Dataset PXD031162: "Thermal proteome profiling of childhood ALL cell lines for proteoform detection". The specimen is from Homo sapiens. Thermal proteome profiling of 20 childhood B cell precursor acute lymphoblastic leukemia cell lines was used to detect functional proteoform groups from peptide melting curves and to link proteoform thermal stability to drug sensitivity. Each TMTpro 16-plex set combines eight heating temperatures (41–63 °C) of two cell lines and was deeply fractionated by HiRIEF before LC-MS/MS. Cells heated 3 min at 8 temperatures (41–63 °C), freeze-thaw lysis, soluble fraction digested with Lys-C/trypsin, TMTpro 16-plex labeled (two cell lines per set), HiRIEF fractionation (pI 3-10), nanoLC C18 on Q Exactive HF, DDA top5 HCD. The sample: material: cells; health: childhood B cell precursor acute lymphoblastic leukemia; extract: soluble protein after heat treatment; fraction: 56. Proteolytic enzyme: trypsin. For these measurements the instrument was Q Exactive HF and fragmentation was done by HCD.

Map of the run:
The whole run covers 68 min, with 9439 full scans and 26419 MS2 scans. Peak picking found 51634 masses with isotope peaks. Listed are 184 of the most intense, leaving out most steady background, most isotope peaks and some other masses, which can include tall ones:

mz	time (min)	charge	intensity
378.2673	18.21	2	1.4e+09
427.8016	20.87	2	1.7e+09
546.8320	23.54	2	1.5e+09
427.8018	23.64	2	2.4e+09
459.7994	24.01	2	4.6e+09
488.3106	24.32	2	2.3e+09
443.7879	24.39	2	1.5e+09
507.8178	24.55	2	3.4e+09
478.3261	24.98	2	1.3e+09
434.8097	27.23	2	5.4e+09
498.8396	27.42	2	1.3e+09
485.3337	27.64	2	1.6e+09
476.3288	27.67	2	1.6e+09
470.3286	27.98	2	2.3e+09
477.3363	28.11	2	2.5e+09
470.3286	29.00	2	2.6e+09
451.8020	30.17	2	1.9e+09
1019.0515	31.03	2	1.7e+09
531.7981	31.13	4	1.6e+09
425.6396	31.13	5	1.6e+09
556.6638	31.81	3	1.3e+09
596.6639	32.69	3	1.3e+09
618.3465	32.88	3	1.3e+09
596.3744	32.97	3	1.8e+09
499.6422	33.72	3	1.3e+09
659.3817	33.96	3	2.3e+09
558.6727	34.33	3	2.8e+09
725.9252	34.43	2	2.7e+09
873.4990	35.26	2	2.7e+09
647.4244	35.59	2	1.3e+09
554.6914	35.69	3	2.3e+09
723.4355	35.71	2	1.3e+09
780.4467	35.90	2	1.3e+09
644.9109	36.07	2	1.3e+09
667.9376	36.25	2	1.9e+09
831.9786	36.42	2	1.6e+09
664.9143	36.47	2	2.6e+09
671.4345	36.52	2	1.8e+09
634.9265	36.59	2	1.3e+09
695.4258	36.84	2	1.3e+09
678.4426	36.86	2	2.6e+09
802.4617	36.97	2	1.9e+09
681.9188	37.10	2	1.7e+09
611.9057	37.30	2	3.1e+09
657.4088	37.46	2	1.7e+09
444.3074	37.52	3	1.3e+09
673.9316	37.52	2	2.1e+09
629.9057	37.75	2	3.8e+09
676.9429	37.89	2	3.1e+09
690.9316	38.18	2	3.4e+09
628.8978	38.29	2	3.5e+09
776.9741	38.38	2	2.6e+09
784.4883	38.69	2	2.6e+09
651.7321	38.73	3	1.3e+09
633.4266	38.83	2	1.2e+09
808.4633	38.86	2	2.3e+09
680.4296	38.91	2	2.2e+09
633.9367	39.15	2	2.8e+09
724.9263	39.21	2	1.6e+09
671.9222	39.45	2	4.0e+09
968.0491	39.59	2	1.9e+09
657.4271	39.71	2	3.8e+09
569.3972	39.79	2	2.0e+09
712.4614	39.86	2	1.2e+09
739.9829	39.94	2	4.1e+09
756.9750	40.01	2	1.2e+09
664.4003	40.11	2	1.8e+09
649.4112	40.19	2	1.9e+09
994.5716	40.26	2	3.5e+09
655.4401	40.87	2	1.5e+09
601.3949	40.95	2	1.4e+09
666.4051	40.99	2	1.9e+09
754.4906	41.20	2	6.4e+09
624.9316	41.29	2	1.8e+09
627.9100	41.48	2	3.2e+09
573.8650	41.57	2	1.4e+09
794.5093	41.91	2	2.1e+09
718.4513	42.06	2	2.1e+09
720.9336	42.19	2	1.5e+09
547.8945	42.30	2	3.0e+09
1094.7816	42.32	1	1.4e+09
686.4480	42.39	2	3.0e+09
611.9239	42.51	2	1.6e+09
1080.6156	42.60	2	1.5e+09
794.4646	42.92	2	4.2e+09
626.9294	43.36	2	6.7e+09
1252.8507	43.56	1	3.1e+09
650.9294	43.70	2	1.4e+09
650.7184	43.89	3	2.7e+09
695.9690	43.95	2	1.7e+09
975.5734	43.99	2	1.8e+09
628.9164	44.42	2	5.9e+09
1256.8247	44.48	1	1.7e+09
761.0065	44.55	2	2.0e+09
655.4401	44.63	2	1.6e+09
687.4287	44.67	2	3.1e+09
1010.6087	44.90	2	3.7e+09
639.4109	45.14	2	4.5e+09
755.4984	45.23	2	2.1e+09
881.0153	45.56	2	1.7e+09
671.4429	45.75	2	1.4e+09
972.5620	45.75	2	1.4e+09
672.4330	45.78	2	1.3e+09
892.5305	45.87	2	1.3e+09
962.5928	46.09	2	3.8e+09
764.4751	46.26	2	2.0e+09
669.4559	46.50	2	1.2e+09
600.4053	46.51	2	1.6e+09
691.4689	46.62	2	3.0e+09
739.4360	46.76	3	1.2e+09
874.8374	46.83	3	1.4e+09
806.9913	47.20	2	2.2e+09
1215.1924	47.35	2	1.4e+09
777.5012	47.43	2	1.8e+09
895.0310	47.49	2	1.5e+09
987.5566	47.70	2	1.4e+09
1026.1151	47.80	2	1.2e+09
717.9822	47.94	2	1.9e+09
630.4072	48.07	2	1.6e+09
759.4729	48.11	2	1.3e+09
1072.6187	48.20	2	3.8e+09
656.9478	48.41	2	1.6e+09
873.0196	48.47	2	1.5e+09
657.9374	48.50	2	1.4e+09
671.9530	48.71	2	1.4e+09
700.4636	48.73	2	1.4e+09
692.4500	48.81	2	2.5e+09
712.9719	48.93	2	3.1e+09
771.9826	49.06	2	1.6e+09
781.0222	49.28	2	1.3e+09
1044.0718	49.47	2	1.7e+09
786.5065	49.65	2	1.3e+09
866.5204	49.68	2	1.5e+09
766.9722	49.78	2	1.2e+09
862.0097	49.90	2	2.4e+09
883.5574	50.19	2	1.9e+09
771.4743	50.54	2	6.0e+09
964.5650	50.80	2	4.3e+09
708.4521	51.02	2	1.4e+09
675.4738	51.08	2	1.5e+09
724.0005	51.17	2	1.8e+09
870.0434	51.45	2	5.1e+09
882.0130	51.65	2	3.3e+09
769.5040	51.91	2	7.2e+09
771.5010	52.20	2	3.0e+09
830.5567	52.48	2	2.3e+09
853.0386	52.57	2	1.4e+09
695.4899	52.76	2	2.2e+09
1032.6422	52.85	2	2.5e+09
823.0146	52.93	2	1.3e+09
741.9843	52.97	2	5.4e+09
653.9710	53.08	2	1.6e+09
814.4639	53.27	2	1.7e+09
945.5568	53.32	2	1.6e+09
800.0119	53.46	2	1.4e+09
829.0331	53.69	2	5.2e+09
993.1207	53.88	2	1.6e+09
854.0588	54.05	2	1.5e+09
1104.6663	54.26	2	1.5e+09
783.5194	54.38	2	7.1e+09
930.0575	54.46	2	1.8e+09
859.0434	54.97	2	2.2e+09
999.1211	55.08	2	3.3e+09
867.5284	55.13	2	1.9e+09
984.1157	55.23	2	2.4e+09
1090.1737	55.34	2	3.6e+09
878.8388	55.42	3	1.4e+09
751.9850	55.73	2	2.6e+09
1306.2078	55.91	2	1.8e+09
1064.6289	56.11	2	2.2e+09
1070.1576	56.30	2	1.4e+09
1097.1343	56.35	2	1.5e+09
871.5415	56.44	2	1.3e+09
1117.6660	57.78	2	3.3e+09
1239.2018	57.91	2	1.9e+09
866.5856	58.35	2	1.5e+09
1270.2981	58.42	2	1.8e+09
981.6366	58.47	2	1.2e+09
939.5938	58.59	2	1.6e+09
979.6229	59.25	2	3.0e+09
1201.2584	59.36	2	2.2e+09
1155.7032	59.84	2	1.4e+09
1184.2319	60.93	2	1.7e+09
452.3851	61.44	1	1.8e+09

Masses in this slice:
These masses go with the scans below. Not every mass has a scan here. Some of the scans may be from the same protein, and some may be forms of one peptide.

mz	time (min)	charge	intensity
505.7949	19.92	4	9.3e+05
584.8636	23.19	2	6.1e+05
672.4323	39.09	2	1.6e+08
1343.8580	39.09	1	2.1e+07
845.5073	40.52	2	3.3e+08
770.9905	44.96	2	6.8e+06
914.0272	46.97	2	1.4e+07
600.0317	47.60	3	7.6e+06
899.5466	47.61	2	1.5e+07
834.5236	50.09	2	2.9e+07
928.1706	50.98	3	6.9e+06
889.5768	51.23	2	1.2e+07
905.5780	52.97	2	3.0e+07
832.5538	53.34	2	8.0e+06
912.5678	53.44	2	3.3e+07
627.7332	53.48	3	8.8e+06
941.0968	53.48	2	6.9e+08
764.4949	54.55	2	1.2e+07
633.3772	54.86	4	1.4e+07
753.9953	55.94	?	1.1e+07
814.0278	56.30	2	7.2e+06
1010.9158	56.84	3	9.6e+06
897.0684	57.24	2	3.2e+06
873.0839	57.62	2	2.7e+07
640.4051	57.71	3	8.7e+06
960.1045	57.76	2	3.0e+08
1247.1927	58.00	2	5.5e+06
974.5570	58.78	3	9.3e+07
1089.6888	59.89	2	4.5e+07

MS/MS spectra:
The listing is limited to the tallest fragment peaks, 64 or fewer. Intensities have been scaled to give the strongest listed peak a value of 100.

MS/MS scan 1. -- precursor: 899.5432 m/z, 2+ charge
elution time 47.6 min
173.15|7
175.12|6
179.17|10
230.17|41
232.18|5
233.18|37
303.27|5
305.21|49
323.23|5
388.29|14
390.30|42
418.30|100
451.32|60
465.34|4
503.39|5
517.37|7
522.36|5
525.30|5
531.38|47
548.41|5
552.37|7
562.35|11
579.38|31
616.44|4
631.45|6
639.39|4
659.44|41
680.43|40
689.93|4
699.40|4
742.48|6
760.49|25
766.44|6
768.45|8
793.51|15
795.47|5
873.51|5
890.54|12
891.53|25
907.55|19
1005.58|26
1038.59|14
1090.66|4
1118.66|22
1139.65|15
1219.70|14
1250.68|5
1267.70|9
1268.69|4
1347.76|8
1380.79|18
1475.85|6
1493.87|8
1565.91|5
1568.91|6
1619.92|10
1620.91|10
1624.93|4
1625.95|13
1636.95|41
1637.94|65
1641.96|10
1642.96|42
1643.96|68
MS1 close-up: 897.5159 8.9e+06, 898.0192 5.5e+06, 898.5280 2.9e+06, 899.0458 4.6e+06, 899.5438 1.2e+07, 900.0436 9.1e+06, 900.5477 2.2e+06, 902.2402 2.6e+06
Top hit: (tmtpro)-LLQTMNLTQK(tmtpro) [very high, 99%]
Source protein: WASH complex subunit 4 (WASHC4, Q2M389)
Peak assignments: {"b1": 418.30, "y1": 451.32, "tag ion": 305.21, "b2": 531.38, "a1": 390.30, "b3": 659.44, "y3": 680.43, "y2": 579.38, "b6": 1005.58, "b5": 891.53, "b4": 760.49, "b7": 1118.66, "y5": 907.55, "y9": 1380.79, "y7": 1139.65, "y4": 793.51, "y6": 1038.59, "b8": 1219.70, "precursor-H2O^2+": 890.54, "y2-NH3": 562.35, "y8": 1267.70, "b9": 1347.76, "b4-H2O": 742.48, "a3": 631.45, "b5-H2O": 873.51, "y8-NH3": 1250.68, "a2": 503.39, "a7": 1090.66}

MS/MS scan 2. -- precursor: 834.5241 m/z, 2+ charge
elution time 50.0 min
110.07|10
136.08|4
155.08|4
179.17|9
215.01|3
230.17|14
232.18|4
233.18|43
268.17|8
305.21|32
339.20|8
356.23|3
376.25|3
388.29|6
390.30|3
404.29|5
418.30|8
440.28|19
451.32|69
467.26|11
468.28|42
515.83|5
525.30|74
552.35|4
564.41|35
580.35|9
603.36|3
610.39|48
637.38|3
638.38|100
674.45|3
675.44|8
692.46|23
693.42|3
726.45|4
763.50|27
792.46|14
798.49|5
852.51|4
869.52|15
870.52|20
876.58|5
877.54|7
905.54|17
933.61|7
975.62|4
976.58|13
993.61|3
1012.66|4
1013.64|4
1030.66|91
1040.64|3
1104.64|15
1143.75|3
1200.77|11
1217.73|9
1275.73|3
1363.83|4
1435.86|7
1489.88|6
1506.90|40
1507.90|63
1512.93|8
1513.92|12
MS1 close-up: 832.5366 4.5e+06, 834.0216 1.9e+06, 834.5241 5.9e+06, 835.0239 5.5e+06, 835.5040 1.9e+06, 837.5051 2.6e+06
Top hit: (tmtpro)-YGLPGLAQLK(tmtpro) [very high, 99%]
Source protein: Endonuclease G, mitochondrial (ENDOG, Q14249)
Peak assignments: {"b3": 638.38, "y7": 1030.66, "b2": 525.30, "y1": 451.32, "a3": 610.39, "b1": 468.28, "y2": 564.41, "tag ion": 305.21, "y4": 763.50, "y3": 692.46, "a1": 440.28, "b6": 905.54, "b8": 1104.64, "b5": 792.46, "b7": 976.58, "y9": 1200.77, "int(PGLAQ)": 467.26, "b9": 1217.73, "int(PGLAQL)": 580.35, "y3-NH3": 675.44, "int(GLP)": 268.17, "int(PGLA)": 339.20, "a6": 877.54, "y6": 933.61, "y5": 876.58, "y7^2+": 515.83, "y7-NH3": 1013.64, "Imm-Y": 136.08, "int(PG)": 155.08, "y8": 1143.75, "y3-H2O": 674.45}

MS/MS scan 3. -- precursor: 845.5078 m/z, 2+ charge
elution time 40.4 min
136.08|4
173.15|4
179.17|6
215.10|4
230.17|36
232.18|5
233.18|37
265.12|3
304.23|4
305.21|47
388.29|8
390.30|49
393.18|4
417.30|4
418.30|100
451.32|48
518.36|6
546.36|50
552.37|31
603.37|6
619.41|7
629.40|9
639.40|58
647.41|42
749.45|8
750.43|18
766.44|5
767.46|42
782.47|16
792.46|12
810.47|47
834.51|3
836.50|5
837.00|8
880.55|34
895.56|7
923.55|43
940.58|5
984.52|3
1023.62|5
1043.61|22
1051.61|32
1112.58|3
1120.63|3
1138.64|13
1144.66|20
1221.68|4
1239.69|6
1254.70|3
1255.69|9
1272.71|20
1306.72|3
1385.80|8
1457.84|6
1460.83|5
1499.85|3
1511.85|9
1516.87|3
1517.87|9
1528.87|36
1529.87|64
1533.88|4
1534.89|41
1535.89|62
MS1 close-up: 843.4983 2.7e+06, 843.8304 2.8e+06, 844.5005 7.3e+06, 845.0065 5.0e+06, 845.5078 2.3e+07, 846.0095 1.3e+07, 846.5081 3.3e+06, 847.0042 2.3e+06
Top hit: (tmtpro)-IQTYLQSTK(tmtpro) [very high, 99%]
Source protein: UMP-CMP kinase (CMPK1, P30085)
Peak assignments: {"b1": 418.30, "y3": 639.40, "b2": 546.36, "a1": 390.30, "y1": 451.32, "tag ion": 305.21, "b4": 810.47, "b5": 923.55, "b3": 647.41, "y4": 767.46, "y5": 880.55, "b6": 1051.61, "y2": 552.37, "y6": 1043.61, "y8": 1272.71, "y7": 1144.66, "y4-NH3": 750.43, "a4": 782.47, "b7": 1138.64, "b4-H2O": 792.46, "y8-NH3": 1255.69, "b3-H2O": 629.40, "precursor-NH3^2+": 837.00, "y4-H2O": 749.45, "a3": 619.41, "a5": 895.56, "a2": 518.36, "b8": 1239.69, "precursor-H2O^2+": 836.50, "a6": 1023.62, "Imm-Y": 136.08, "int(QTY)": 393.18, "b8-H2O": 1221.68, "b7-H2O": 1120.63, "int(TY)": 265.12, "y8-H2O": 1254.70}

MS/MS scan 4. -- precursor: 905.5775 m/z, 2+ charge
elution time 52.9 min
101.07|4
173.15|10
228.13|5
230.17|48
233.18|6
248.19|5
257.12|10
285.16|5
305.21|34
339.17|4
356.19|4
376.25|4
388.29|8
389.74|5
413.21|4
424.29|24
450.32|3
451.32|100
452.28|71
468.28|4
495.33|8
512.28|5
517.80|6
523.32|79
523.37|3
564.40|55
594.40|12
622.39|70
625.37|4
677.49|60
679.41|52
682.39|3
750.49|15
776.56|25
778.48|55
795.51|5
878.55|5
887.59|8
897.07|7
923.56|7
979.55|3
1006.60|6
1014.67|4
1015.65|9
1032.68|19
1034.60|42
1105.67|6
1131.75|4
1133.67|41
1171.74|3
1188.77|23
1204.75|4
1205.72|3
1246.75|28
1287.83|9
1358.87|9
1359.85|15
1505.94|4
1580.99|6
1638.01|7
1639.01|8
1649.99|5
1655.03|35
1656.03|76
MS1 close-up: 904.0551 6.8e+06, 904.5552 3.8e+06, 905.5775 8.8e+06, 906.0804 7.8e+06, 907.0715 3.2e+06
Top hit: (tmtpro)-FAVGVQQVLLK(tmtpro) [very high, 99%]
Source protein: Importin-7 (IPO7, O95373)
Peak assignments: {"y1": 451.32, "b2": 523.32, "b1": 452.28, "b3": 622.39, "y3": 677.49, "y2": 564.40, "b5": 778.48, "b4": 679.41, "b7": 1034.60, "b8": 1133.67, "tag ion": 305.21, "b9": 1246.75, "y4": 776.56, "a1": 424.29, "y8": 1188.77, "y6": 1032.68, "a5": 750.49, "b10": 1359.85, "a3": 594.40, "int(QQ)": 257.12, "y6-NH3": 1015.65, "y10": 1358.87, "y9": 1287.83, "a2": 495.33, "y5-NH3": 887.59, "precursor-NH3^2+": 897.07, "a7": 1006.60, "a8": 1105.67, "int(VQ)": 228.13, "int(GVQ)": 285.16, "y7": 1131.75, "int(VQQ)": 356.19, "Imm-Q": 101.07, "int(GVQQ)": 413.21, "y8-NH3": 1171.74}

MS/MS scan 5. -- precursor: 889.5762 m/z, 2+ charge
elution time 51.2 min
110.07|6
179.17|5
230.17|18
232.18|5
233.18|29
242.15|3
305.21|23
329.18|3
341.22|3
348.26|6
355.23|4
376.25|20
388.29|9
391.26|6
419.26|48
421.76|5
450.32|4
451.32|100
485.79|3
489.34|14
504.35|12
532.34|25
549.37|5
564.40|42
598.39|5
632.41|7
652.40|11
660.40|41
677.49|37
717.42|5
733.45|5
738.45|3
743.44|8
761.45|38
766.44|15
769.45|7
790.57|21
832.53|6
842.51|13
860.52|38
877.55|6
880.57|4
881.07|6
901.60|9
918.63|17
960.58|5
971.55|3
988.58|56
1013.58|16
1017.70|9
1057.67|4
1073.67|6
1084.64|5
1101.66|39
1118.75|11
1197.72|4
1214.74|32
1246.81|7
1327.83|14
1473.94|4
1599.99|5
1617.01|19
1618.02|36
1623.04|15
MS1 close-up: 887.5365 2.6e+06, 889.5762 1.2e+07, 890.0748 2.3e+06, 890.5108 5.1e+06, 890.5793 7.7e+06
Top hit: (tmtpro)-NLQTVQLLIK(tmtpro) [very high, 99%]
Source protein: Spectrin beta chain, non-erythrocytic 1 (SPTBN1, Q01082)
Peak assignments: {"y1": 451.32, "b6": 988.58, "b1": 419.26, "y2": 564.40, "b3": 660.40, "b7": 1101.66, "b5": 860.52, "b4": 761.45, "y3": 677.49, "b8": 1214.74, "b2": 532.34, "tag ion": 305.21, "y4": 790.57, "y5": 918.63, "b9": 1327.83, "b5-H2O": 842.51, "a2": 504.35, "y7": 1118.75, "y6": 1017.70, "y5-NH3": 901.60, "b4-H2O": 743.44, "a3": 632.41, "y8": 1246.81, "a1": 391.26, "precursor-NH3^2+": 881.07, "a7": 1073.67, "a5": 832.53, "a4": 733.45, "a6": 960.58, "b7-NH3": 1084.64, "b8-NH3": 1197.72, "precursor-H2O^2+": 880.57, "int(QLL)": 355.23, "int(LQ)": 242.15, "int(QTV)": 329.18, "b6-NH3": 971.55, "int(VQL)": 341.22}

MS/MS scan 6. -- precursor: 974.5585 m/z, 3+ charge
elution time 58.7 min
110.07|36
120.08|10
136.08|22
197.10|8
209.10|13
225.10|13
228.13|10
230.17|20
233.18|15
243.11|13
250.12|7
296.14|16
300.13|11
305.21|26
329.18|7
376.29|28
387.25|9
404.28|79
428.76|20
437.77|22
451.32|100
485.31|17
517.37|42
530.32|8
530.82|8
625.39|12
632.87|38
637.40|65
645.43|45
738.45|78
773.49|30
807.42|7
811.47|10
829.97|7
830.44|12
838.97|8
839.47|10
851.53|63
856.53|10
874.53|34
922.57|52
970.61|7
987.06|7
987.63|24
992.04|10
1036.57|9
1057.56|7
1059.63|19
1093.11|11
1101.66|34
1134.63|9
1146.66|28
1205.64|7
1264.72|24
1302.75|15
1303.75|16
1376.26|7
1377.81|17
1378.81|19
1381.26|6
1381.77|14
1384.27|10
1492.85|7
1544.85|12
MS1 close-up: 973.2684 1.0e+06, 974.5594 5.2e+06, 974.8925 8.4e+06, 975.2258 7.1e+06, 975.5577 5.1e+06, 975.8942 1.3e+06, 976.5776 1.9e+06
Top hit: (tmtpro)-VLQQTLNYINQGVSHALTWK(tmtpro) [very high, 99%]
Source protein: Importin-7 (IPO7, O95373)
Peak assignments: {"y1": 451.32, "b1": 404.28, "y3": 738.45, "y2": 637.40, "y4": 851.53, "y5": 922.57, "b3": 645.43, "b2": 517.37, "Imm-H": 110.07, "b5": 874.53, "b7": 1101.66, "b4": 773.49, "a1": 376.29, "y7": 1146.66, "tag ion": 305.21, "b8": 1264.72, "b6": 987.63, "Imm-Y": 136.08, "b9 iso1": 1378.81, "y6": 1059.63, "b9": 1377.81, "int(SHA)": 296.14, "y9 iso1": 1303.75, "y9": 1302.75, "int(SH)": 225.10, "int(HA)": 209.10, "int(NQ)": 243.11, "y11": 1544.85, "int(NQG)": 300.13, "b15-NH3^2+": 992.04, "b5-H2O": 856.53, "int(LN)": 228.13, "b18-NH3^2+": 1134.63, "int(SH-CO)": 197.10, "y6^2+ iso1": 530.82, "y6^2+": 530.32, "int(TLN)": 329.18}

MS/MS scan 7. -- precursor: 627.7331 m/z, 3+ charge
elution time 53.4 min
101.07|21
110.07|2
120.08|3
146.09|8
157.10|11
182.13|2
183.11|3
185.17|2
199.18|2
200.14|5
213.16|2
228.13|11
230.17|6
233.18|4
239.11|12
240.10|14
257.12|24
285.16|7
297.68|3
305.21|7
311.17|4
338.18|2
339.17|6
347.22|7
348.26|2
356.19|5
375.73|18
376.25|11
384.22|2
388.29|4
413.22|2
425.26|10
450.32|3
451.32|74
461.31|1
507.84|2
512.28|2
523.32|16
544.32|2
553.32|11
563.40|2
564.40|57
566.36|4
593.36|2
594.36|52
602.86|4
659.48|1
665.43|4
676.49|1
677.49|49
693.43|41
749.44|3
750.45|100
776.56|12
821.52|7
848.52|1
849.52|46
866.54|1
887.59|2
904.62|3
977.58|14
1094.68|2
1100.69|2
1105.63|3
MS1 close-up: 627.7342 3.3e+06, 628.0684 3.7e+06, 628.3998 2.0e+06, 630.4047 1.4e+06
Relative to scan 4, the neutral mass is about 71.04 Da heavier. Shared peaks include that scan's y1, y2, y3 and y4. Moved by the same mass: scan 4's b1 to 523.32 (b2 here), b2 to 594.36 (b3 here), b3 to 693.43 (b4 here), b4 to 750.45 (b5 here), b5 to 849.52 (b6 here).
Top hit: (tmtpro)-AFAVGVQQVLLK(tmtpro) [very high, 99%]
Source protein: Importin-7 (IPO7, O95373)
Peak assignments: {"b5": 750.45, "y1": 451.32, "y2": 564.40, "b3": 594.36, "y3": 677.49, "b6": 849.52, "b4": 693.43, "int(QQ)": 257.12, "Imm-Q": 101.07, "b2": 523.32, "b7": 977.58, "y4": 776.56, "int(VG)": 157.10, "b1": 376.25, "int(VQ)": 228.13, "a6": 821.52, "int(GVQ)": 285.16, "tag ion": 305.21, "int(VQQ)": 356.19, "int(VQ-CO)": 200.14, "a4": 665.43, "a3": 566.36, "b8": 1105.63, "Imm-F": 120.08, "y5": 904.62, "y5-NH3": 887.59, "int(VL-CO)": 185.17, "int(VGVQ)": 384.22, "a1": 348.26, "int(GVQQ)": 413.22, "int(VL)": 213.16, "y3-H2O": 659.48}

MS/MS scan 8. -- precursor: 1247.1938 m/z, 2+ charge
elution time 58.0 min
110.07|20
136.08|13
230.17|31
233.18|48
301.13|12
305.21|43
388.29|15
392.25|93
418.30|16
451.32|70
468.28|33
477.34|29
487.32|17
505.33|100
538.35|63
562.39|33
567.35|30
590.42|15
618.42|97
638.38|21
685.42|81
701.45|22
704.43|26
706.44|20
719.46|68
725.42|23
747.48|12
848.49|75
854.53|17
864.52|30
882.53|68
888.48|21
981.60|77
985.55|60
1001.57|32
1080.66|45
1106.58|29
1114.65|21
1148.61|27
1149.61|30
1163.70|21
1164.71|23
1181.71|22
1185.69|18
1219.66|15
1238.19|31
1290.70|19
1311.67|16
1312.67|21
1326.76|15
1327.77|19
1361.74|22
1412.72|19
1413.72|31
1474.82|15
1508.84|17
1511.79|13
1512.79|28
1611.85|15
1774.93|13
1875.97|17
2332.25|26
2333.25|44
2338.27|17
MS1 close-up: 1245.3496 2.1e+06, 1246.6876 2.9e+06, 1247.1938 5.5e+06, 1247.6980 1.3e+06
Top hit: (tmtpro)-SIITYVVTYYHYFSK(tmtpro) isolated at M+1 [very high, 99%]
Source protein: Spectrin beta chain, non-erythrocytic 1 (SPTBN1, Q01082)
Peak assignments: {"b2": 505.33, "b3": 618.42, "b1": 392.25, "y3": 685.42, "b6": 981.60, "y4": 848.49, "y1": 451.32, "b4": 719.46, "b5": 882.53, "y2": 538.35, "y5": 985.55, "b7": 1080.66, "tag ion": 305.21, "y8 iso1": 1413.72, "b5-H2O": 864.52, "y6 iso1": 1149.61, "a2": 477.34, "y9 iso1": 1512.79, "y6": 1148.61, "b8-H2O iso1": 1164.71, "b8": 1181.71, "b4-H2O": 701.45, "b8-H2O": 1163.70, "y7 iso1": 1312.67, "Imm-H": 110.07, "y8": 1412.72, "b9-H2O iso1": 1327.77, "a5": 854.53, "b2-H2O": 487.32, "y7": 1311.67, "a3": 590.42, "b9-H2O": 1326.76, "y9": 1511.79, "Imm-Y": 136.08, "int(YH)": 301.13}

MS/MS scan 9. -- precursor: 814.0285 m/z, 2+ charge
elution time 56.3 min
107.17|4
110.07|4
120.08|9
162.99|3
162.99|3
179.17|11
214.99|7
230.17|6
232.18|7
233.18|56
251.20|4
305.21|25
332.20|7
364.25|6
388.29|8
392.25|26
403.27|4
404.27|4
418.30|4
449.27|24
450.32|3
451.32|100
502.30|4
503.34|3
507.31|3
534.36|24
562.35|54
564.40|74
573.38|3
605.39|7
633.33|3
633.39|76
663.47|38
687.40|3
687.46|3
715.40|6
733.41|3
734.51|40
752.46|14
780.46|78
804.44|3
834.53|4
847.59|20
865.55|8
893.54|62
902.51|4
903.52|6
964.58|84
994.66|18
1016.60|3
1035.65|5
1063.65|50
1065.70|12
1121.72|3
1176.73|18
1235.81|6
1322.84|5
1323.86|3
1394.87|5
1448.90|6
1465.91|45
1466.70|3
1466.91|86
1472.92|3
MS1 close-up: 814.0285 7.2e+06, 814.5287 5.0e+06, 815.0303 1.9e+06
Top hit: (tmtpro)-SGLAFLAVIK(tmtpro) [very high, 99%]
Source protein: Calmin (CLMN, Q96JQ2)
Peak assignments: {"y1": 451.32, "b7": 964.58, "b5": 780.46, "b4": 633.39, "y2": 564.40, "b6": 893.54, "b3": 562.35, "b8": 1063.65, "y4": 734.51, "y3": 663.47, "b1": 392.25, "tag ion": 305.21, "a3": 534.36, "b2": 449.27, "y5": 847.59, "y6": 994.66, "b9": 1176.73, "a5": 752.46, "y7": 1065.70, "Imm-F": 120.08, "a6": 865.55, "int(LAF)": 332.20, "a4": 605.39, "y9": 1235.81, "a1": 364.25, "a8": 1035.65}

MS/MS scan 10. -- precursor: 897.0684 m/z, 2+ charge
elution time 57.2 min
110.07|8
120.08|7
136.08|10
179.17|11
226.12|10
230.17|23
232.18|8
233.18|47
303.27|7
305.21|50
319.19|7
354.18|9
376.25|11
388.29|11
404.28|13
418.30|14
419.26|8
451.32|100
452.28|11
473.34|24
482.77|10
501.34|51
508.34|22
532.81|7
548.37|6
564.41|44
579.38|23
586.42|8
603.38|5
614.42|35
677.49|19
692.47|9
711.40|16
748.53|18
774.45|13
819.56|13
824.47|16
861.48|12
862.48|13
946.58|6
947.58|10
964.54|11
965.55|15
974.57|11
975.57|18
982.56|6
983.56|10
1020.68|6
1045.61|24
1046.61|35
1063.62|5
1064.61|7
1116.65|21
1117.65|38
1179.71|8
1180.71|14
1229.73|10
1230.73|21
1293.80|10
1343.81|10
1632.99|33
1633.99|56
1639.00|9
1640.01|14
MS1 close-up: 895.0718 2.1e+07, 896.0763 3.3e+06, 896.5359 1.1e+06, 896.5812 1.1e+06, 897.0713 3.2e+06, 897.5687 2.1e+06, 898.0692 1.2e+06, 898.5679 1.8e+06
Top hit: (tmtpro)-PVIC(cam)SLAAIIK(tmtpro) [very high, 99%]
Source protein: DNA mismatch repair protein Msh3 (MSH3, P20585)
Peak assignments: {"y1": 451.32, "b2": 501.34, "tag ion": 305.21, "y2": 564.41, "b3": 614.42, "a2": 473.34, "b7": 1045.61, "b8": 1116.65, "y3": 677.49, "y4": 748.53, "y5": 819.56, "b5 iso1": 862.48, "b4": 774.45, "b5": 861.48, "b6": 974.57, "b9": 1229.73, "a3": 586.42, "y8": 1179.71, "a6": 946.58}

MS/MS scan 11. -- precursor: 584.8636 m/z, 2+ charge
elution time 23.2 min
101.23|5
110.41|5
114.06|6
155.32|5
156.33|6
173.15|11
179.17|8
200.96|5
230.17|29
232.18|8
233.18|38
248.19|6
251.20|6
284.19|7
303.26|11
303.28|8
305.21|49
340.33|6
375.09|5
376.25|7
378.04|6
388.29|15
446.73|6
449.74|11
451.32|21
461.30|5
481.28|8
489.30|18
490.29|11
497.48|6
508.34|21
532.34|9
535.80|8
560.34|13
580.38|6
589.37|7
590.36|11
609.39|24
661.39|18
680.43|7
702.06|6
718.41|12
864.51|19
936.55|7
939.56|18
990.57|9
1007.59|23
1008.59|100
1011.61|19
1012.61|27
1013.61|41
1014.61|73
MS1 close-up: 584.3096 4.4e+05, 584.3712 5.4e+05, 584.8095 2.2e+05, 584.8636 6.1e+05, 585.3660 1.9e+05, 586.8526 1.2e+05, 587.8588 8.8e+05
Top hit: unidentified

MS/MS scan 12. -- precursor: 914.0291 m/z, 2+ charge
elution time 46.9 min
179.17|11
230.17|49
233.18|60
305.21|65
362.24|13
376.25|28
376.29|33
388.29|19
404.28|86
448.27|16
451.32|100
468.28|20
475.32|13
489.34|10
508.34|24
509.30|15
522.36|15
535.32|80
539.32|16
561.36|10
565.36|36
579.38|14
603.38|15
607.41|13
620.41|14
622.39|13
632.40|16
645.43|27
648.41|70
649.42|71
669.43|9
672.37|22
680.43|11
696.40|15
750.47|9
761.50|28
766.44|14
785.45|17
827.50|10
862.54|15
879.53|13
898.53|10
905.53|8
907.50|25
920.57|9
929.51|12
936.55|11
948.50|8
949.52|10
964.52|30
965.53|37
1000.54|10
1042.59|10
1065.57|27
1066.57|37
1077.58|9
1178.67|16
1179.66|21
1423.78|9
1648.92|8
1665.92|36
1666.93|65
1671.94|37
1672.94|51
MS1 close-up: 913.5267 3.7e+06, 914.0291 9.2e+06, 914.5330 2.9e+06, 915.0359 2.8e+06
Top hit: (tmtpro)-VMIITGPNMGGK(tmtpro) isolated at M+1 [high, 90%]
Source protein: DNA mismatch repair protein Msh3 (MSH3, P20585)
Peak assignments: {"y1": 451.32, "b1": 404.28, "b2": 535.32, "b3 iso1": 649.42, "b3": 648.41, "tag ion": 305.21, "y7 iso1": 965.53, "y8 iso1": 1066.57, "y3": 565.36, "a1": 376.29, "y7": 964.52, "b4": 761.50, "y8": 1065.57, "y6": 907.50, "y2": 508.34, "b5": 862.54, "y4": 696.40, "a3": 620.41}

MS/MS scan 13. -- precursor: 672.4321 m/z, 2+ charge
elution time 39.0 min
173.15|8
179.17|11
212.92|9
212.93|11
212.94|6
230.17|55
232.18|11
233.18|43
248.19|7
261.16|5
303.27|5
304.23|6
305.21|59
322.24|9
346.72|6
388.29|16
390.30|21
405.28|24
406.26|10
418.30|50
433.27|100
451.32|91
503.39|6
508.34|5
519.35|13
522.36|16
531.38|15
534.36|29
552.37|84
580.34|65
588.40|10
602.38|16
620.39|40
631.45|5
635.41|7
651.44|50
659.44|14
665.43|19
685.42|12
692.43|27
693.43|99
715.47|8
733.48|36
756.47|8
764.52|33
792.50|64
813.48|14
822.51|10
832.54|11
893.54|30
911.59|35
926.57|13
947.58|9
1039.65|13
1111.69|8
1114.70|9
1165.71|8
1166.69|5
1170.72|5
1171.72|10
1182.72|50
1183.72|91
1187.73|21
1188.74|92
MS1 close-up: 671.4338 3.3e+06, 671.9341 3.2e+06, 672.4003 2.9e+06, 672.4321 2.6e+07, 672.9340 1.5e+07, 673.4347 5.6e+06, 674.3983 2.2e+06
Top hit: (tmtpro)-LIGAYAK(tmtpro) [very high, 99%]
Source protein: T-complex protein 1 subunit eta (CCT7, Q99832)
Peak assignments: {"y1": 451.32, "tag ion": 305.21, "b1": 418.30, "b6": 893.54, "a1": 390.30, "y2": 522.36, "b2": 531.38, "b4": 659.44, "y5": 813.48, "y6": 926.57, "y3": 685.42, "b3": 588.40, "b5": 822.51, "a2": 503.39, "a4": 631.45}

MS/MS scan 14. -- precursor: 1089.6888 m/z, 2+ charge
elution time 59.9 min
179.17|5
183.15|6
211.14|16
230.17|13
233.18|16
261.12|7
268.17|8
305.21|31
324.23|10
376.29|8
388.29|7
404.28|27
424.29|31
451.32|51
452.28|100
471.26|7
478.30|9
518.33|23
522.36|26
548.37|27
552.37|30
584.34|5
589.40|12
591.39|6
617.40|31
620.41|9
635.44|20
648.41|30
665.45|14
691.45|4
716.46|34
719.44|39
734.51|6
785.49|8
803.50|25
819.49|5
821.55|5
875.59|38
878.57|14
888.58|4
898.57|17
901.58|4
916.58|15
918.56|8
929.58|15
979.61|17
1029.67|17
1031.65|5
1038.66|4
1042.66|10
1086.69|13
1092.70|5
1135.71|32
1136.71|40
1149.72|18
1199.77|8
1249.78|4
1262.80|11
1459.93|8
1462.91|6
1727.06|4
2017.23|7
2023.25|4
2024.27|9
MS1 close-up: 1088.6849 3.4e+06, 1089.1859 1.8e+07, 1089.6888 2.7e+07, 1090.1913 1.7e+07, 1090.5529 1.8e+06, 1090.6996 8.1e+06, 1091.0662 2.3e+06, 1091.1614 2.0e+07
Top hit: (tmtpro)-VNVVSILGITGSVLAK(tmtpro) [very high, 99%]
Source protein: HEAT repeat-containing protein 3 (HEATR3, Q7Z4Q2)
Peak assignments: {"y1": 451.32, "b4": 716.46, "b3": 617.40, "tag ion": 305.21, "b1": 404.28, "y2": 522.36, "b5": 803.50, "b2": 518.33, "y3": 635.44, "y9": 1149.72, "b6-H2O": 898.57, "b7": 1029.67, "y7": 979.61, "b6": 916.58, "y6": 878.57, "b8": 1086.69, "a3": 589.40, "y10": 1262.80, "a1": 376.29, "b9": 1199.77, "b5-H2O": 785.49, "y12": 1462.91, "y4": 734.51, "y8": 1092.70, "y5": 821.55, "a6": 888.58}

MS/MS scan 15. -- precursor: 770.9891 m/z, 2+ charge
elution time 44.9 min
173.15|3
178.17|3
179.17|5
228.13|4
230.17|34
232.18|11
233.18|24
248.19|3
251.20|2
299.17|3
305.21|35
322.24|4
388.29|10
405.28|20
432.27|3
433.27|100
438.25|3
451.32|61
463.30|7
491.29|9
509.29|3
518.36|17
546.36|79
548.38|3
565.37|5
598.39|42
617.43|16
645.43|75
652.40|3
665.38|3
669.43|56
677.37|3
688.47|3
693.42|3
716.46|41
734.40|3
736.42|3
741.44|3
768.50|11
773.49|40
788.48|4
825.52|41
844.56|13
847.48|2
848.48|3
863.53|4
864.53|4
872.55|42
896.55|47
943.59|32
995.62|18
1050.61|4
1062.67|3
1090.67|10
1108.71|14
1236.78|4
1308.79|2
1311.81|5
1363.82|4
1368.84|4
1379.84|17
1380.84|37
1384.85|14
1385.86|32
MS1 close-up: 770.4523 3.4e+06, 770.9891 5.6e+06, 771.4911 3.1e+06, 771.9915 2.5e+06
Top hit: (tmtpro)-QLVAGVAFK(tmtpro) [very high, 99%]
Source protein: T-complex protein 1 subunit eta (CCT7, Q99832)
Peak assignments: {"b1": 433.27, "b2": 546.36, "b3": 645.43, "y1": 451.32, "y3": 669.43, "y6": 896.55, "y2": 598.39, "b6": 872.55, "b4": 716.46, "y5": 825.52, "b5": 773.49, "tag ion": 305.21, "b7": 943.59, "a1": 405.28, "y7": 995.62, "a2": 518.36, "a3": 617.43, "y8": 1108.71, "a6": 844.56, "y4": 768.50, "b8": 1090.67, "int(VAG)": 228.13, "a8": 1062.67, "a4": 688.47, "int(AGVA)": 299.17, "y3-NH3": 652.40}

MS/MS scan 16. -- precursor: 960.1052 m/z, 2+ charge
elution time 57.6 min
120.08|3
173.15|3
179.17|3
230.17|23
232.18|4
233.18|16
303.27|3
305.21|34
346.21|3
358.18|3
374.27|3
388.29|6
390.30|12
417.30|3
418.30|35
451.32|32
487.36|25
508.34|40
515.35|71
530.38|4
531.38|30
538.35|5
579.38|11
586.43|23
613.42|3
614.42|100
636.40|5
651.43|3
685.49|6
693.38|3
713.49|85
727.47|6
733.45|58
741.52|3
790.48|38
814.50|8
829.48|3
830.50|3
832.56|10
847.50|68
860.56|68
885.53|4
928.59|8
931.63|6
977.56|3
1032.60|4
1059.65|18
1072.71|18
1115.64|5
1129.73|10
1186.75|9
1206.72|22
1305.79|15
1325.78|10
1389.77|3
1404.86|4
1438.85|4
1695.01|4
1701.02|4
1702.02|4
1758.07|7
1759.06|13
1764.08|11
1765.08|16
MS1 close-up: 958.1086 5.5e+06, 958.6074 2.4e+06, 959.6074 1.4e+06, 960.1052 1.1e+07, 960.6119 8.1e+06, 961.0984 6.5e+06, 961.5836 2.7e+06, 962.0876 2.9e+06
Top hit: (tmtpro)-PLVVFVLGGPGAGK(tmtpro) [very high, 98%]
Source protein: UMP-CMP kinase (CMPK1, P30085)
Peak assignments: {"b3": 614.42, "b4": 713.49, "b2": 515.35, "y7": 847.50, "b5": 860.56, "y5": 733.45, "y2": 508.34, "y6": 790.48, "tag ion": 305.21, "y1": 451.32, "a2": 487.36, "a3": 586.43, "y10": 1206.72, "y9": 1059.65, "b7": 1072.71, "y11": 1305.79, "y3": 579.38, "a5": 832.56, "b8": 1129.73, "b9": 1186.75, "a4": 685.49, "y4": 636.40, "y12": 1404.86, "Imm-F": 120.08, "a1": 374.27, "int(VVF)": 346.21}

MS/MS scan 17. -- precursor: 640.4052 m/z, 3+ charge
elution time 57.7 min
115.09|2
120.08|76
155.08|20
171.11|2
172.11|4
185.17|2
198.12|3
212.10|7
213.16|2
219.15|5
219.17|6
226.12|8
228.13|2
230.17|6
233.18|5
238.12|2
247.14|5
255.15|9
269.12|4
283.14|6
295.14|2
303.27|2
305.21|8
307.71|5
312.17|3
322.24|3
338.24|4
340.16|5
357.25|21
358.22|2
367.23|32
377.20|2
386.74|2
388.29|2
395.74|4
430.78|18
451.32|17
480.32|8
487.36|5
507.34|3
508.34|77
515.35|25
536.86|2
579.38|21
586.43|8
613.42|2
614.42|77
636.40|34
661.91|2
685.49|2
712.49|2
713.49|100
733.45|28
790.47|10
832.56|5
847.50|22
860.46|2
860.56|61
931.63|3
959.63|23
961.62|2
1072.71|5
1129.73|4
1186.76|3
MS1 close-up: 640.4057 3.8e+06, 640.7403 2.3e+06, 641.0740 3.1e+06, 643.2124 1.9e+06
Same neutral mass as scan 16, in a different charge state and at about the same time. Recurring here: that scan's b9, y1, y2, y3, y4, y5, y6 and y7.
Top hit: (tmtpro)-PLVVFVLGGPGAGK(tmtpro) [very high, 99%]
Source protein: UMP-CMP kinase (CMPK1, P30085)
Peak assignments: {"b4": 713.49, "b3": 614.42, "y2": 508.34, "Imm-F": 120.08, "b5": 860.56, "y4": 636.40, "y5^2+": 367.23, "y5": 733.45, "b2": 515.35, "b6": 959.63, "y7": 847.50, "y3": 579.38, "int(GP)": 155.08, "y1": 451.32, "y6": 790.47, "int(PGA)": 226.12, "a3": 586.43, "tag ion": 305.21, "int(GGP)": 212.10, "int(GPGA)": 283.14, "int(VF)": 247.14, "b7": 1072.71, "a5": 832.56, "int(VF-CO)": 219.15, "a2": 487.36, "y6^2+": 395.74, "int(GGPG)": 269.12, "b8": 1129.73, "a6": 931.63, "b9": 1186.76, "a4": 685.49, "int(LG)": 171.11, "int(LV)": 213.16, "int(LV-CO)": 185.17, "int(LGG)": 228.13}

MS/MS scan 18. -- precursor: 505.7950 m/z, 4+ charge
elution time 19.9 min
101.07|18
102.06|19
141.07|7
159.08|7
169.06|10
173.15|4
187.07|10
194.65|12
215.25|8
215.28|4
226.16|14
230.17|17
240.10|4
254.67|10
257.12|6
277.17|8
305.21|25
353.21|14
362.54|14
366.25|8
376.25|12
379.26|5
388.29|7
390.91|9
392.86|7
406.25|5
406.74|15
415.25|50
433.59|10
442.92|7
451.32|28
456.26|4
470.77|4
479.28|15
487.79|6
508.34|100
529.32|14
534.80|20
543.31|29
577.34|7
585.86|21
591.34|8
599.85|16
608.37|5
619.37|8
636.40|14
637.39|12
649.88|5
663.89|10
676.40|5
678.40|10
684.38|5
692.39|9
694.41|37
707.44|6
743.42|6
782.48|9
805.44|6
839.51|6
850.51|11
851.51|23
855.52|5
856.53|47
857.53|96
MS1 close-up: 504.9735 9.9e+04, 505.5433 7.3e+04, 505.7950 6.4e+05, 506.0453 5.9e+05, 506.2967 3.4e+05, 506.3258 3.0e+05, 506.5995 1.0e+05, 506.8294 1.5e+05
Top hit: (tmtpro)-RRPDQQLQGEGK(tmtpro) [very high, 99%]
Source protein: SERPINE1 mRNA-binding protein 1 (SERBP1, Q8NC51)
Peak assignments: {"y2": 508.34, "b4^2+": 415.25, "y4": 694.41, "b6^2+": 543.31, "y1": 451.32, "tag ion": 305.21, "b6-NH3^2+": 534.80, "Imm-E": 102.06, "Imm-Q": 101.07, "b7^2+": 599.85, "b5^2+": 479.28, "b4-NH3^2+": 406.74, "y1^2+": 226.16, "b6^3+": 362.54, "y3": 637.39, "int(GE)": 187.07, "b8^2+": 663.89, "int(GE-H2O)": 169.06, "y2^2+": 254.67, "b9^2+": 692.39, "b7-NH3^2+": 591.34, "y3-H2O": 619.37, "b4^3+": 277.17, "b8^3+": 442.92, "int(GE-CO)": 159.08, "y5-NH3": 805.44, "int(QQ)": 257.12, "y4-H2O": 676.40, "b4-H2O^2+": 406.25, "b5-NH3^2+": 470.77}

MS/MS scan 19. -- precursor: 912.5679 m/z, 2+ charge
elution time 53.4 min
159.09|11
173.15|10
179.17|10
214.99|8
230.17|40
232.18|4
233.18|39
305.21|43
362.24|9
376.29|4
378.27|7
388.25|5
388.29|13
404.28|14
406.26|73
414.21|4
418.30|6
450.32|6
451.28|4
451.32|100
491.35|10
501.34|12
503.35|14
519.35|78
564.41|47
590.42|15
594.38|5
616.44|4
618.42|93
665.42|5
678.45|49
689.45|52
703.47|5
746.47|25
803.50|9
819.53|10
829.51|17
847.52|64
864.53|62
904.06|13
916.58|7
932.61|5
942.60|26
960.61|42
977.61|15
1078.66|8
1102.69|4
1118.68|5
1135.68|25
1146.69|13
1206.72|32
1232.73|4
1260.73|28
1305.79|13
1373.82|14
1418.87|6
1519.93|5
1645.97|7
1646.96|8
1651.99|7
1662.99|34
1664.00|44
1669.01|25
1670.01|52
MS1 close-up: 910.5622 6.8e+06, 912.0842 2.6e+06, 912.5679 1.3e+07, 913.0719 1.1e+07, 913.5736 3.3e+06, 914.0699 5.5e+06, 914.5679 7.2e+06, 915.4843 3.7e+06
Top hit: (tmtpro)-TLVAGTIWNLK(tmtpro) [very high, 99%]
Source protein: HEAT repeat-containing protein 3 (HEATR3, Q7Z4Q2)
Peak assignments: {"y1": 451.32, "b3": 618.42, "b2": 519.35, "b1": 406.26, "b6": 847.52, "y4": 864.53, "b4": 689.45, "y3": 678.45, "y2": 564.41, "tag ion": 305.21, "b7": 960.61, "y8": 1206.72, "b9": 1260.73, "b7-H2O": 942.60, "y7": 1135.68, "b5": 746.47, "b6-H2O": 829.51, "a3": 590.42, "y5": 977.61, "b10": 1373.82, "precursor-NH3^2+": 904.06, "y9": 1305.79, "b8": 1146.69, "b2-H2O": 501.34, "Imm-W": 159.09, "a2": 491.35, "a6": 819.53, "y6": 1078.66, "a1": 378.27, "y10": 1418.87, "a7": 932.61, "a9": 1232.73, "int(IWN)": 414.21}

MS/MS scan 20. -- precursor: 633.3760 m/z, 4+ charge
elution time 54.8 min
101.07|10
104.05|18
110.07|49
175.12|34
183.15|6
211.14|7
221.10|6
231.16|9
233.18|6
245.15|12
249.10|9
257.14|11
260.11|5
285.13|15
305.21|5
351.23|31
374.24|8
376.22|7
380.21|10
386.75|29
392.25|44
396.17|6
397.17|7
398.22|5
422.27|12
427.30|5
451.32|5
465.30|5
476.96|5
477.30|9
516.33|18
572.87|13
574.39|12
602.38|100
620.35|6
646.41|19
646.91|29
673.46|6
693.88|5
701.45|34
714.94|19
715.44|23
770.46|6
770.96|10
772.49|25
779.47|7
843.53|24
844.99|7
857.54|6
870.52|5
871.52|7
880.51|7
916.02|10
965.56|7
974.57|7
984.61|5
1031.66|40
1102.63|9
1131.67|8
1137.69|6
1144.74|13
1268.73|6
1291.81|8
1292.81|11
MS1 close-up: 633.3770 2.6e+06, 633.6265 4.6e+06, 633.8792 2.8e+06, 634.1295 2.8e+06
Top hit: (tmtpro)-SPLVAAMQHFLPVLK(tmtpro)DR [very high, 99%]
Source protein: Importin-7 (IPO7, O95373)
Peak assignments: {"b3": 602.38, "Imm-H": 110.07, "b1": 392.25, "y6": 1031.66, "b4": 701.45, "y1": 175.12, "y8^2+ iso1": 646.91, "b5": 772.49, "b6": 843.53, "y9^2+ iso1": 715.44, "y8^2+": 646.41, "y9^2+": 714.94, "y6^2+": 516.33, "Imm-M": 104.05, "int(HF)": 285.13, "y7": 1144.74, "y7^2+": 572.87, "a3": 574.39, "int(HF-CO)": 257.14, "y8 iso1": 1292.81, "y10-NH3^2+ iso1": 770.96, "Imm-Q": 101.07, "b8": 1102.63, "y9^3+ iso1": 477.30, "y8": 1291.81, "int(PL)": 211.14, "b7": 974.57, "int(MQH)": 397.17, "int(PVLK(tmtpro)D)": 857.54, "y10-NH3^2+": 770.46, "b9^2+": 620.35, "a4": 673.46, "int(PL-CO)": 183.15, "b10^2+": 693.88, "y9^3+": 476.96, "int(MQ)": 260.11, "int(HFL)": 398.22, "tag ion": 305.21}

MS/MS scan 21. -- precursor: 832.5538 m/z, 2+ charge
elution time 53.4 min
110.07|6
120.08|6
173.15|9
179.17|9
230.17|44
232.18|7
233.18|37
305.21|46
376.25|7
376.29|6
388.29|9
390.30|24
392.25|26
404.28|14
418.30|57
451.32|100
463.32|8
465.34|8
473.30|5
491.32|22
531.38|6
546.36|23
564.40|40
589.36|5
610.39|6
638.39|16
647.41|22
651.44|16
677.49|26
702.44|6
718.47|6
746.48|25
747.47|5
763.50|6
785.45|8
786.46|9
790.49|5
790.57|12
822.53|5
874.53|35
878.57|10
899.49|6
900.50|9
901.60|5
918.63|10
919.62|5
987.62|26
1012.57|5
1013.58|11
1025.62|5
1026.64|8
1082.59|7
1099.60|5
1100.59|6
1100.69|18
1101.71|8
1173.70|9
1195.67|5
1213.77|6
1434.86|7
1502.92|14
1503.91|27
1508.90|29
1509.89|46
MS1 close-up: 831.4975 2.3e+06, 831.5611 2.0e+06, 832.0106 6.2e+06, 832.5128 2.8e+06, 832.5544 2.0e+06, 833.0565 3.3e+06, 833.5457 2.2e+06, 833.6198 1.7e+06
Relative to scan 5, the neutral mass is about 114.04 Da lighter. The peaks in common include scan 5's y1, y2, y3, y4 and y5. Moved by the same mass: scan 5's b2 to 418.30 (b1 here), b3 to 546.36 (b2 here), b4 to 647.41 (b3 here), b5 to 746.48 (b4 here), b6 to 874.53 (b5 here).
Top hit: (tmtpro)-LQTVQLLIK(tmtpro) [very high, 99%]
Source protein: Spectrin beta chain, non-erythrocytic 1 (SPTBN1, Q01082)
Peak assignments: {"y1": 451.32, "b1": 418.30, "tag ion": 305.21, "y2": 564.40, "b5": 874.53, "b6": 987.62, "y3": 677.49, "b4": 746.48, "a1": 390.30, "b2": 546.36, "b3": 647.41, "y4": 790.57, "y5": 918.63, "y7-NH3": 1101.71, "y5-NH3": 901.60}

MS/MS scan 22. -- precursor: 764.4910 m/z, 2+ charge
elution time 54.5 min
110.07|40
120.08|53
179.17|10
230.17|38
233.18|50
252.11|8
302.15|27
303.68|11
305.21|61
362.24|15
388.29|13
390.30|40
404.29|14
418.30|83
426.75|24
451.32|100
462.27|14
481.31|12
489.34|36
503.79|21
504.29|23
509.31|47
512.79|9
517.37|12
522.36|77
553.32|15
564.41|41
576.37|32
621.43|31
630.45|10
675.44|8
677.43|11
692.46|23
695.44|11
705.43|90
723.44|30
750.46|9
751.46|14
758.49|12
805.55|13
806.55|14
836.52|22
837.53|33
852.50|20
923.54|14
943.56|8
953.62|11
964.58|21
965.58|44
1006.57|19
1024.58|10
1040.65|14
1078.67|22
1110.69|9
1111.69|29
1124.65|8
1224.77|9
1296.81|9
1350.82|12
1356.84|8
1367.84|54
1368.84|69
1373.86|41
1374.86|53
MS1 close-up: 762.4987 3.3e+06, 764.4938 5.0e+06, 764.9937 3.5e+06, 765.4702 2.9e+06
Top hit: (tmtpro)-IASFLQLK(tmtpro) [very high, 99%]
Source protein: Probable helicase with zinc finger domain (HELZ, P42694)
Peak assignments: {"y1": 451.32, "b4-H2O": 705.43, "b1": 418.30, "tag ion": 305.21, "Imm-F": 120.08, "y2": 564.41, "a1": 390.30, "b2": 489.34, "b3": 576.37, "b4": 723.44, "y3": 692.46, "b5": 836.52, "b6": 964.58, "y4 iso1": 806.55, "y4": 805.55, "a4": 695.44, "y7": 1110.69, "y3-NH3": 675.44}

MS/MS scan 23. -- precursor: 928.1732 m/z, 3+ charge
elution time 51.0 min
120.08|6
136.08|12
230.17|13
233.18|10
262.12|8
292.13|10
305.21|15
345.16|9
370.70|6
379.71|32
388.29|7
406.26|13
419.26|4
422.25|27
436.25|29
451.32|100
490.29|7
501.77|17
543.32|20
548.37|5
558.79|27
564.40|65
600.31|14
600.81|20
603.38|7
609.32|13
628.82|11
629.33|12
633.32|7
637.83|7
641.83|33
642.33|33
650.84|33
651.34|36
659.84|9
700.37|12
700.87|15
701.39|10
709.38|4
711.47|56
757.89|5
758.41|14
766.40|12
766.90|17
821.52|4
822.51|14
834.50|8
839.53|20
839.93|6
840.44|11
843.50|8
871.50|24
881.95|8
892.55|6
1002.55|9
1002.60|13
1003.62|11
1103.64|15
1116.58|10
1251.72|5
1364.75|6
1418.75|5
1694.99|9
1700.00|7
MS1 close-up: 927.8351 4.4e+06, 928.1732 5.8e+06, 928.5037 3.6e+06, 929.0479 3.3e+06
Top hit: (tmtpro)-THGTGIMNTTVNFTYQFLK(tmtpro) isolated at M+1 [very high, 99%]
Source protein: WASH complex subunit 4 (WASHC4, Q2M389)
Peak assignments: {"y1": 451.32, "y2": 564.40, "y3": 711.47, "b10-H2O^2+ iso1": 651.34, "b10-H2O^2+": 650.84, "b5^2+": 379.71, "b6^2+": 436.25, "b8^2+": 558.79, "b6": 871.50, "b2": 543.32, "y4": 839.53, "b7^2+": 501.77, "b12^2+ iso1": 766.90, "b11-H2O^2+ iso1": 700.87, "tag ion": 305.21, "y6": 1103.64, "y4-NH3": 822.51, "b5": 758.41, "b1": 406.26, "y5": 1002.60, "b9^2+": 609.32, "b12^2+": 766.40, "b11-H2O^2+": 700.37, "Imm-Y": 136.08, "b13^2+ iso1": 840.44, "int(YQ)": 292.13, "b8": 1116.58, "b4": 701.39, "b10^2+": 659.84, "b7": 1002.55, "a6": 843.50, "int(NF)": 262.12, "b13^2+": 839.93, "b5-H2O^2+": 370.70, "y8": 1364.75, "Imm-F": 120.08, "b12-NH3^2+": 757.89, "b11^2+": 709.38, "y4-H2O": 821.52}

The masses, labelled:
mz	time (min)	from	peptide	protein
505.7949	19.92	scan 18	(tmtpro)-RRPDQQLQGEGK(tmtpro)	SERBP1
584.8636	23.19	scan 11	no label	-
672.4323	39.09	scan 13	(tmtpro)-LIGAYAK(tmtpro)	CCT7
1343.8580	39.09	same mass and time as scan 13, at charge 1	(tmtpro)-LIGAYAK(tmtpro)	CCT7
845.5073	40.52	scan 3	(tmtpro)-IQTYLQSTK(tmtpro)	CMPK1
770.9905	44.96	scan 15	(tmtpro)-QLVAGVAFK(tmtpro)	CCT7
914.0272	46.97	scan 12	(tmtpro)-VMIITGPNMGGK(tmtpro) isolated at M+1	MSH3
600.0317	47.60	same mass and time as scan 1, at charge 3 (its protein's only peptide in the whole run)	(tmtpro)-LLQTMNLTQK(tmtpro)	WASHC4 (rests on one peptide)
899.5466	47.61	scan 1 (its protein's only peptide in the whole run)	(tmtpro)-LLQTMNLTQK(tmtpro)	WASHC4 (rests on one peptide)
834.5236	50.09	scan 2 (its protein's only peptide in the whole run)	(tmtpro)-YGLPGLAQLK(tmtpro)	ENDOG (rests on one peptide)
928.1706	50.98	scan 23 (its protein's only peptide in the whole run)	(tmtpro)-THGTGIMNTTVNFTYQFLK(tmtpro) isolated at M+1	WASHC4 (rests on one peptide)
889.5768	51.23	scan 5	(tmtpro)-NLQTVQLLIK(tmtpro)	SPTBN1
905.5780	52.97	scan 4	(tmtpro)-FAVGVQQVLLK(tmtpro)	IPO7
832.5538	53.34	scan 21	(tmtpro)-LQTVQLLIK(tmtpro)	SPTBN1
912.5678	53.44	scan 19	(tmtpro)-TLVAGTIWNLK(tmtpro)	HEATR3
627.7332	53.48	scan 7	(tmtpro)-AFAVGVQQVLLK(tmtpro)	IPO7
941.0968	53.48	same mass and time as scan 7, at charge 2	(tmtpro)-AFAVGVQQVLLK(tmtpro)	IPO7
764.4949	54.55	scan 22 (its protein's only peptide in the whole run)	(tmtpro)-IASFLQLK(tmtpro)	HELZ (rests on one peptide)
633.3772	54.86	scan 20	(tmtpro)-SPLVAAMQHFLPVLK(tmtpro)DR	IPO7
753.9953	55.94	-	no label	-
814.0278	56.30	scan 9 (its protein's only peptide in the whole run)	(tmtpro)-SGLAFLAVIK(tmtpro)	CLMN (rests on one peptide)
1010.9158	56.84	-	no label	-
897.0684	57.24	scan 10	(tmtpro)-PVIC(cam)SLAAIIK(tmtpro)	MSH3
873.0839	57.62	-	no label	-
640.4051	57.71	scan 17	(tmtpro)-PLVVFVLGGPGAGK(tmtpro)	CMPK1
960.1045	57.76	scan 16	(tmtpro)-PLVVFVLGGPGAGK(tmtpro)	CMPK1
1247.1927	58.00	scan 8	(tmtpro)-SIITYVVTYYHYFSK(tmtpro) isolated at M+1	SPTBN1
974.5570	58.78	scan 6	(tmtpro)-VLQQTLNYINQGVSHALTWK(tmtpro)	IPO7
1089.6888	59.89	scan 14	(tmtpro)-VNVVSILGITGSVLAK(tmtpro)	HEATR3

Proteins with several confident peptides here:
- Scans 1 and 23: 2 peptides of WASH complex subunit 4 (WASHC4, Q2M389). These scans cover residues 829-847 and 1102-1111 of its 1173 residues.
- Scans 3, 16 and 17: 2 peptides of UMP-CMP kinase (CMPK1, P30085). These scans cover residues 3-16 and 152-160 of its 196 residues.
- Scans 4, 6, 7 and 20: 4 peptides of Importin-7 (IPO7, O95373). These scans cover residues 168-184, 295-306 and 321-340 of its 1038 residues.
- Scans 5, 8 and 21: 3 peptides of Spectrin beta chain, non-erythrocytic 1 (SPTBN1, Q01082). These scans cover residues 265-279 and 1516-1525 of its 2364 residues.
- Scans 10 and 12: 2 peptides of DNA mismatch repair protein Msh3 (MSH3, P20585). These scans cover residues 498-508 and 891-902 of its 1137 residues.
- Scans 13 and 15: 2 peptides of T-complex protein 1 subunit eta (CCT7, Q99832). These scans cover residues 209-217 and 434-440 of its 543 residues.
- Scans 14 and 19: 2 peptides of HEAT repeat-containing protein 3 (HEATR3, Q7Z4Q2). These scans cover residues 251-261 and 557-572 of its 680 residues.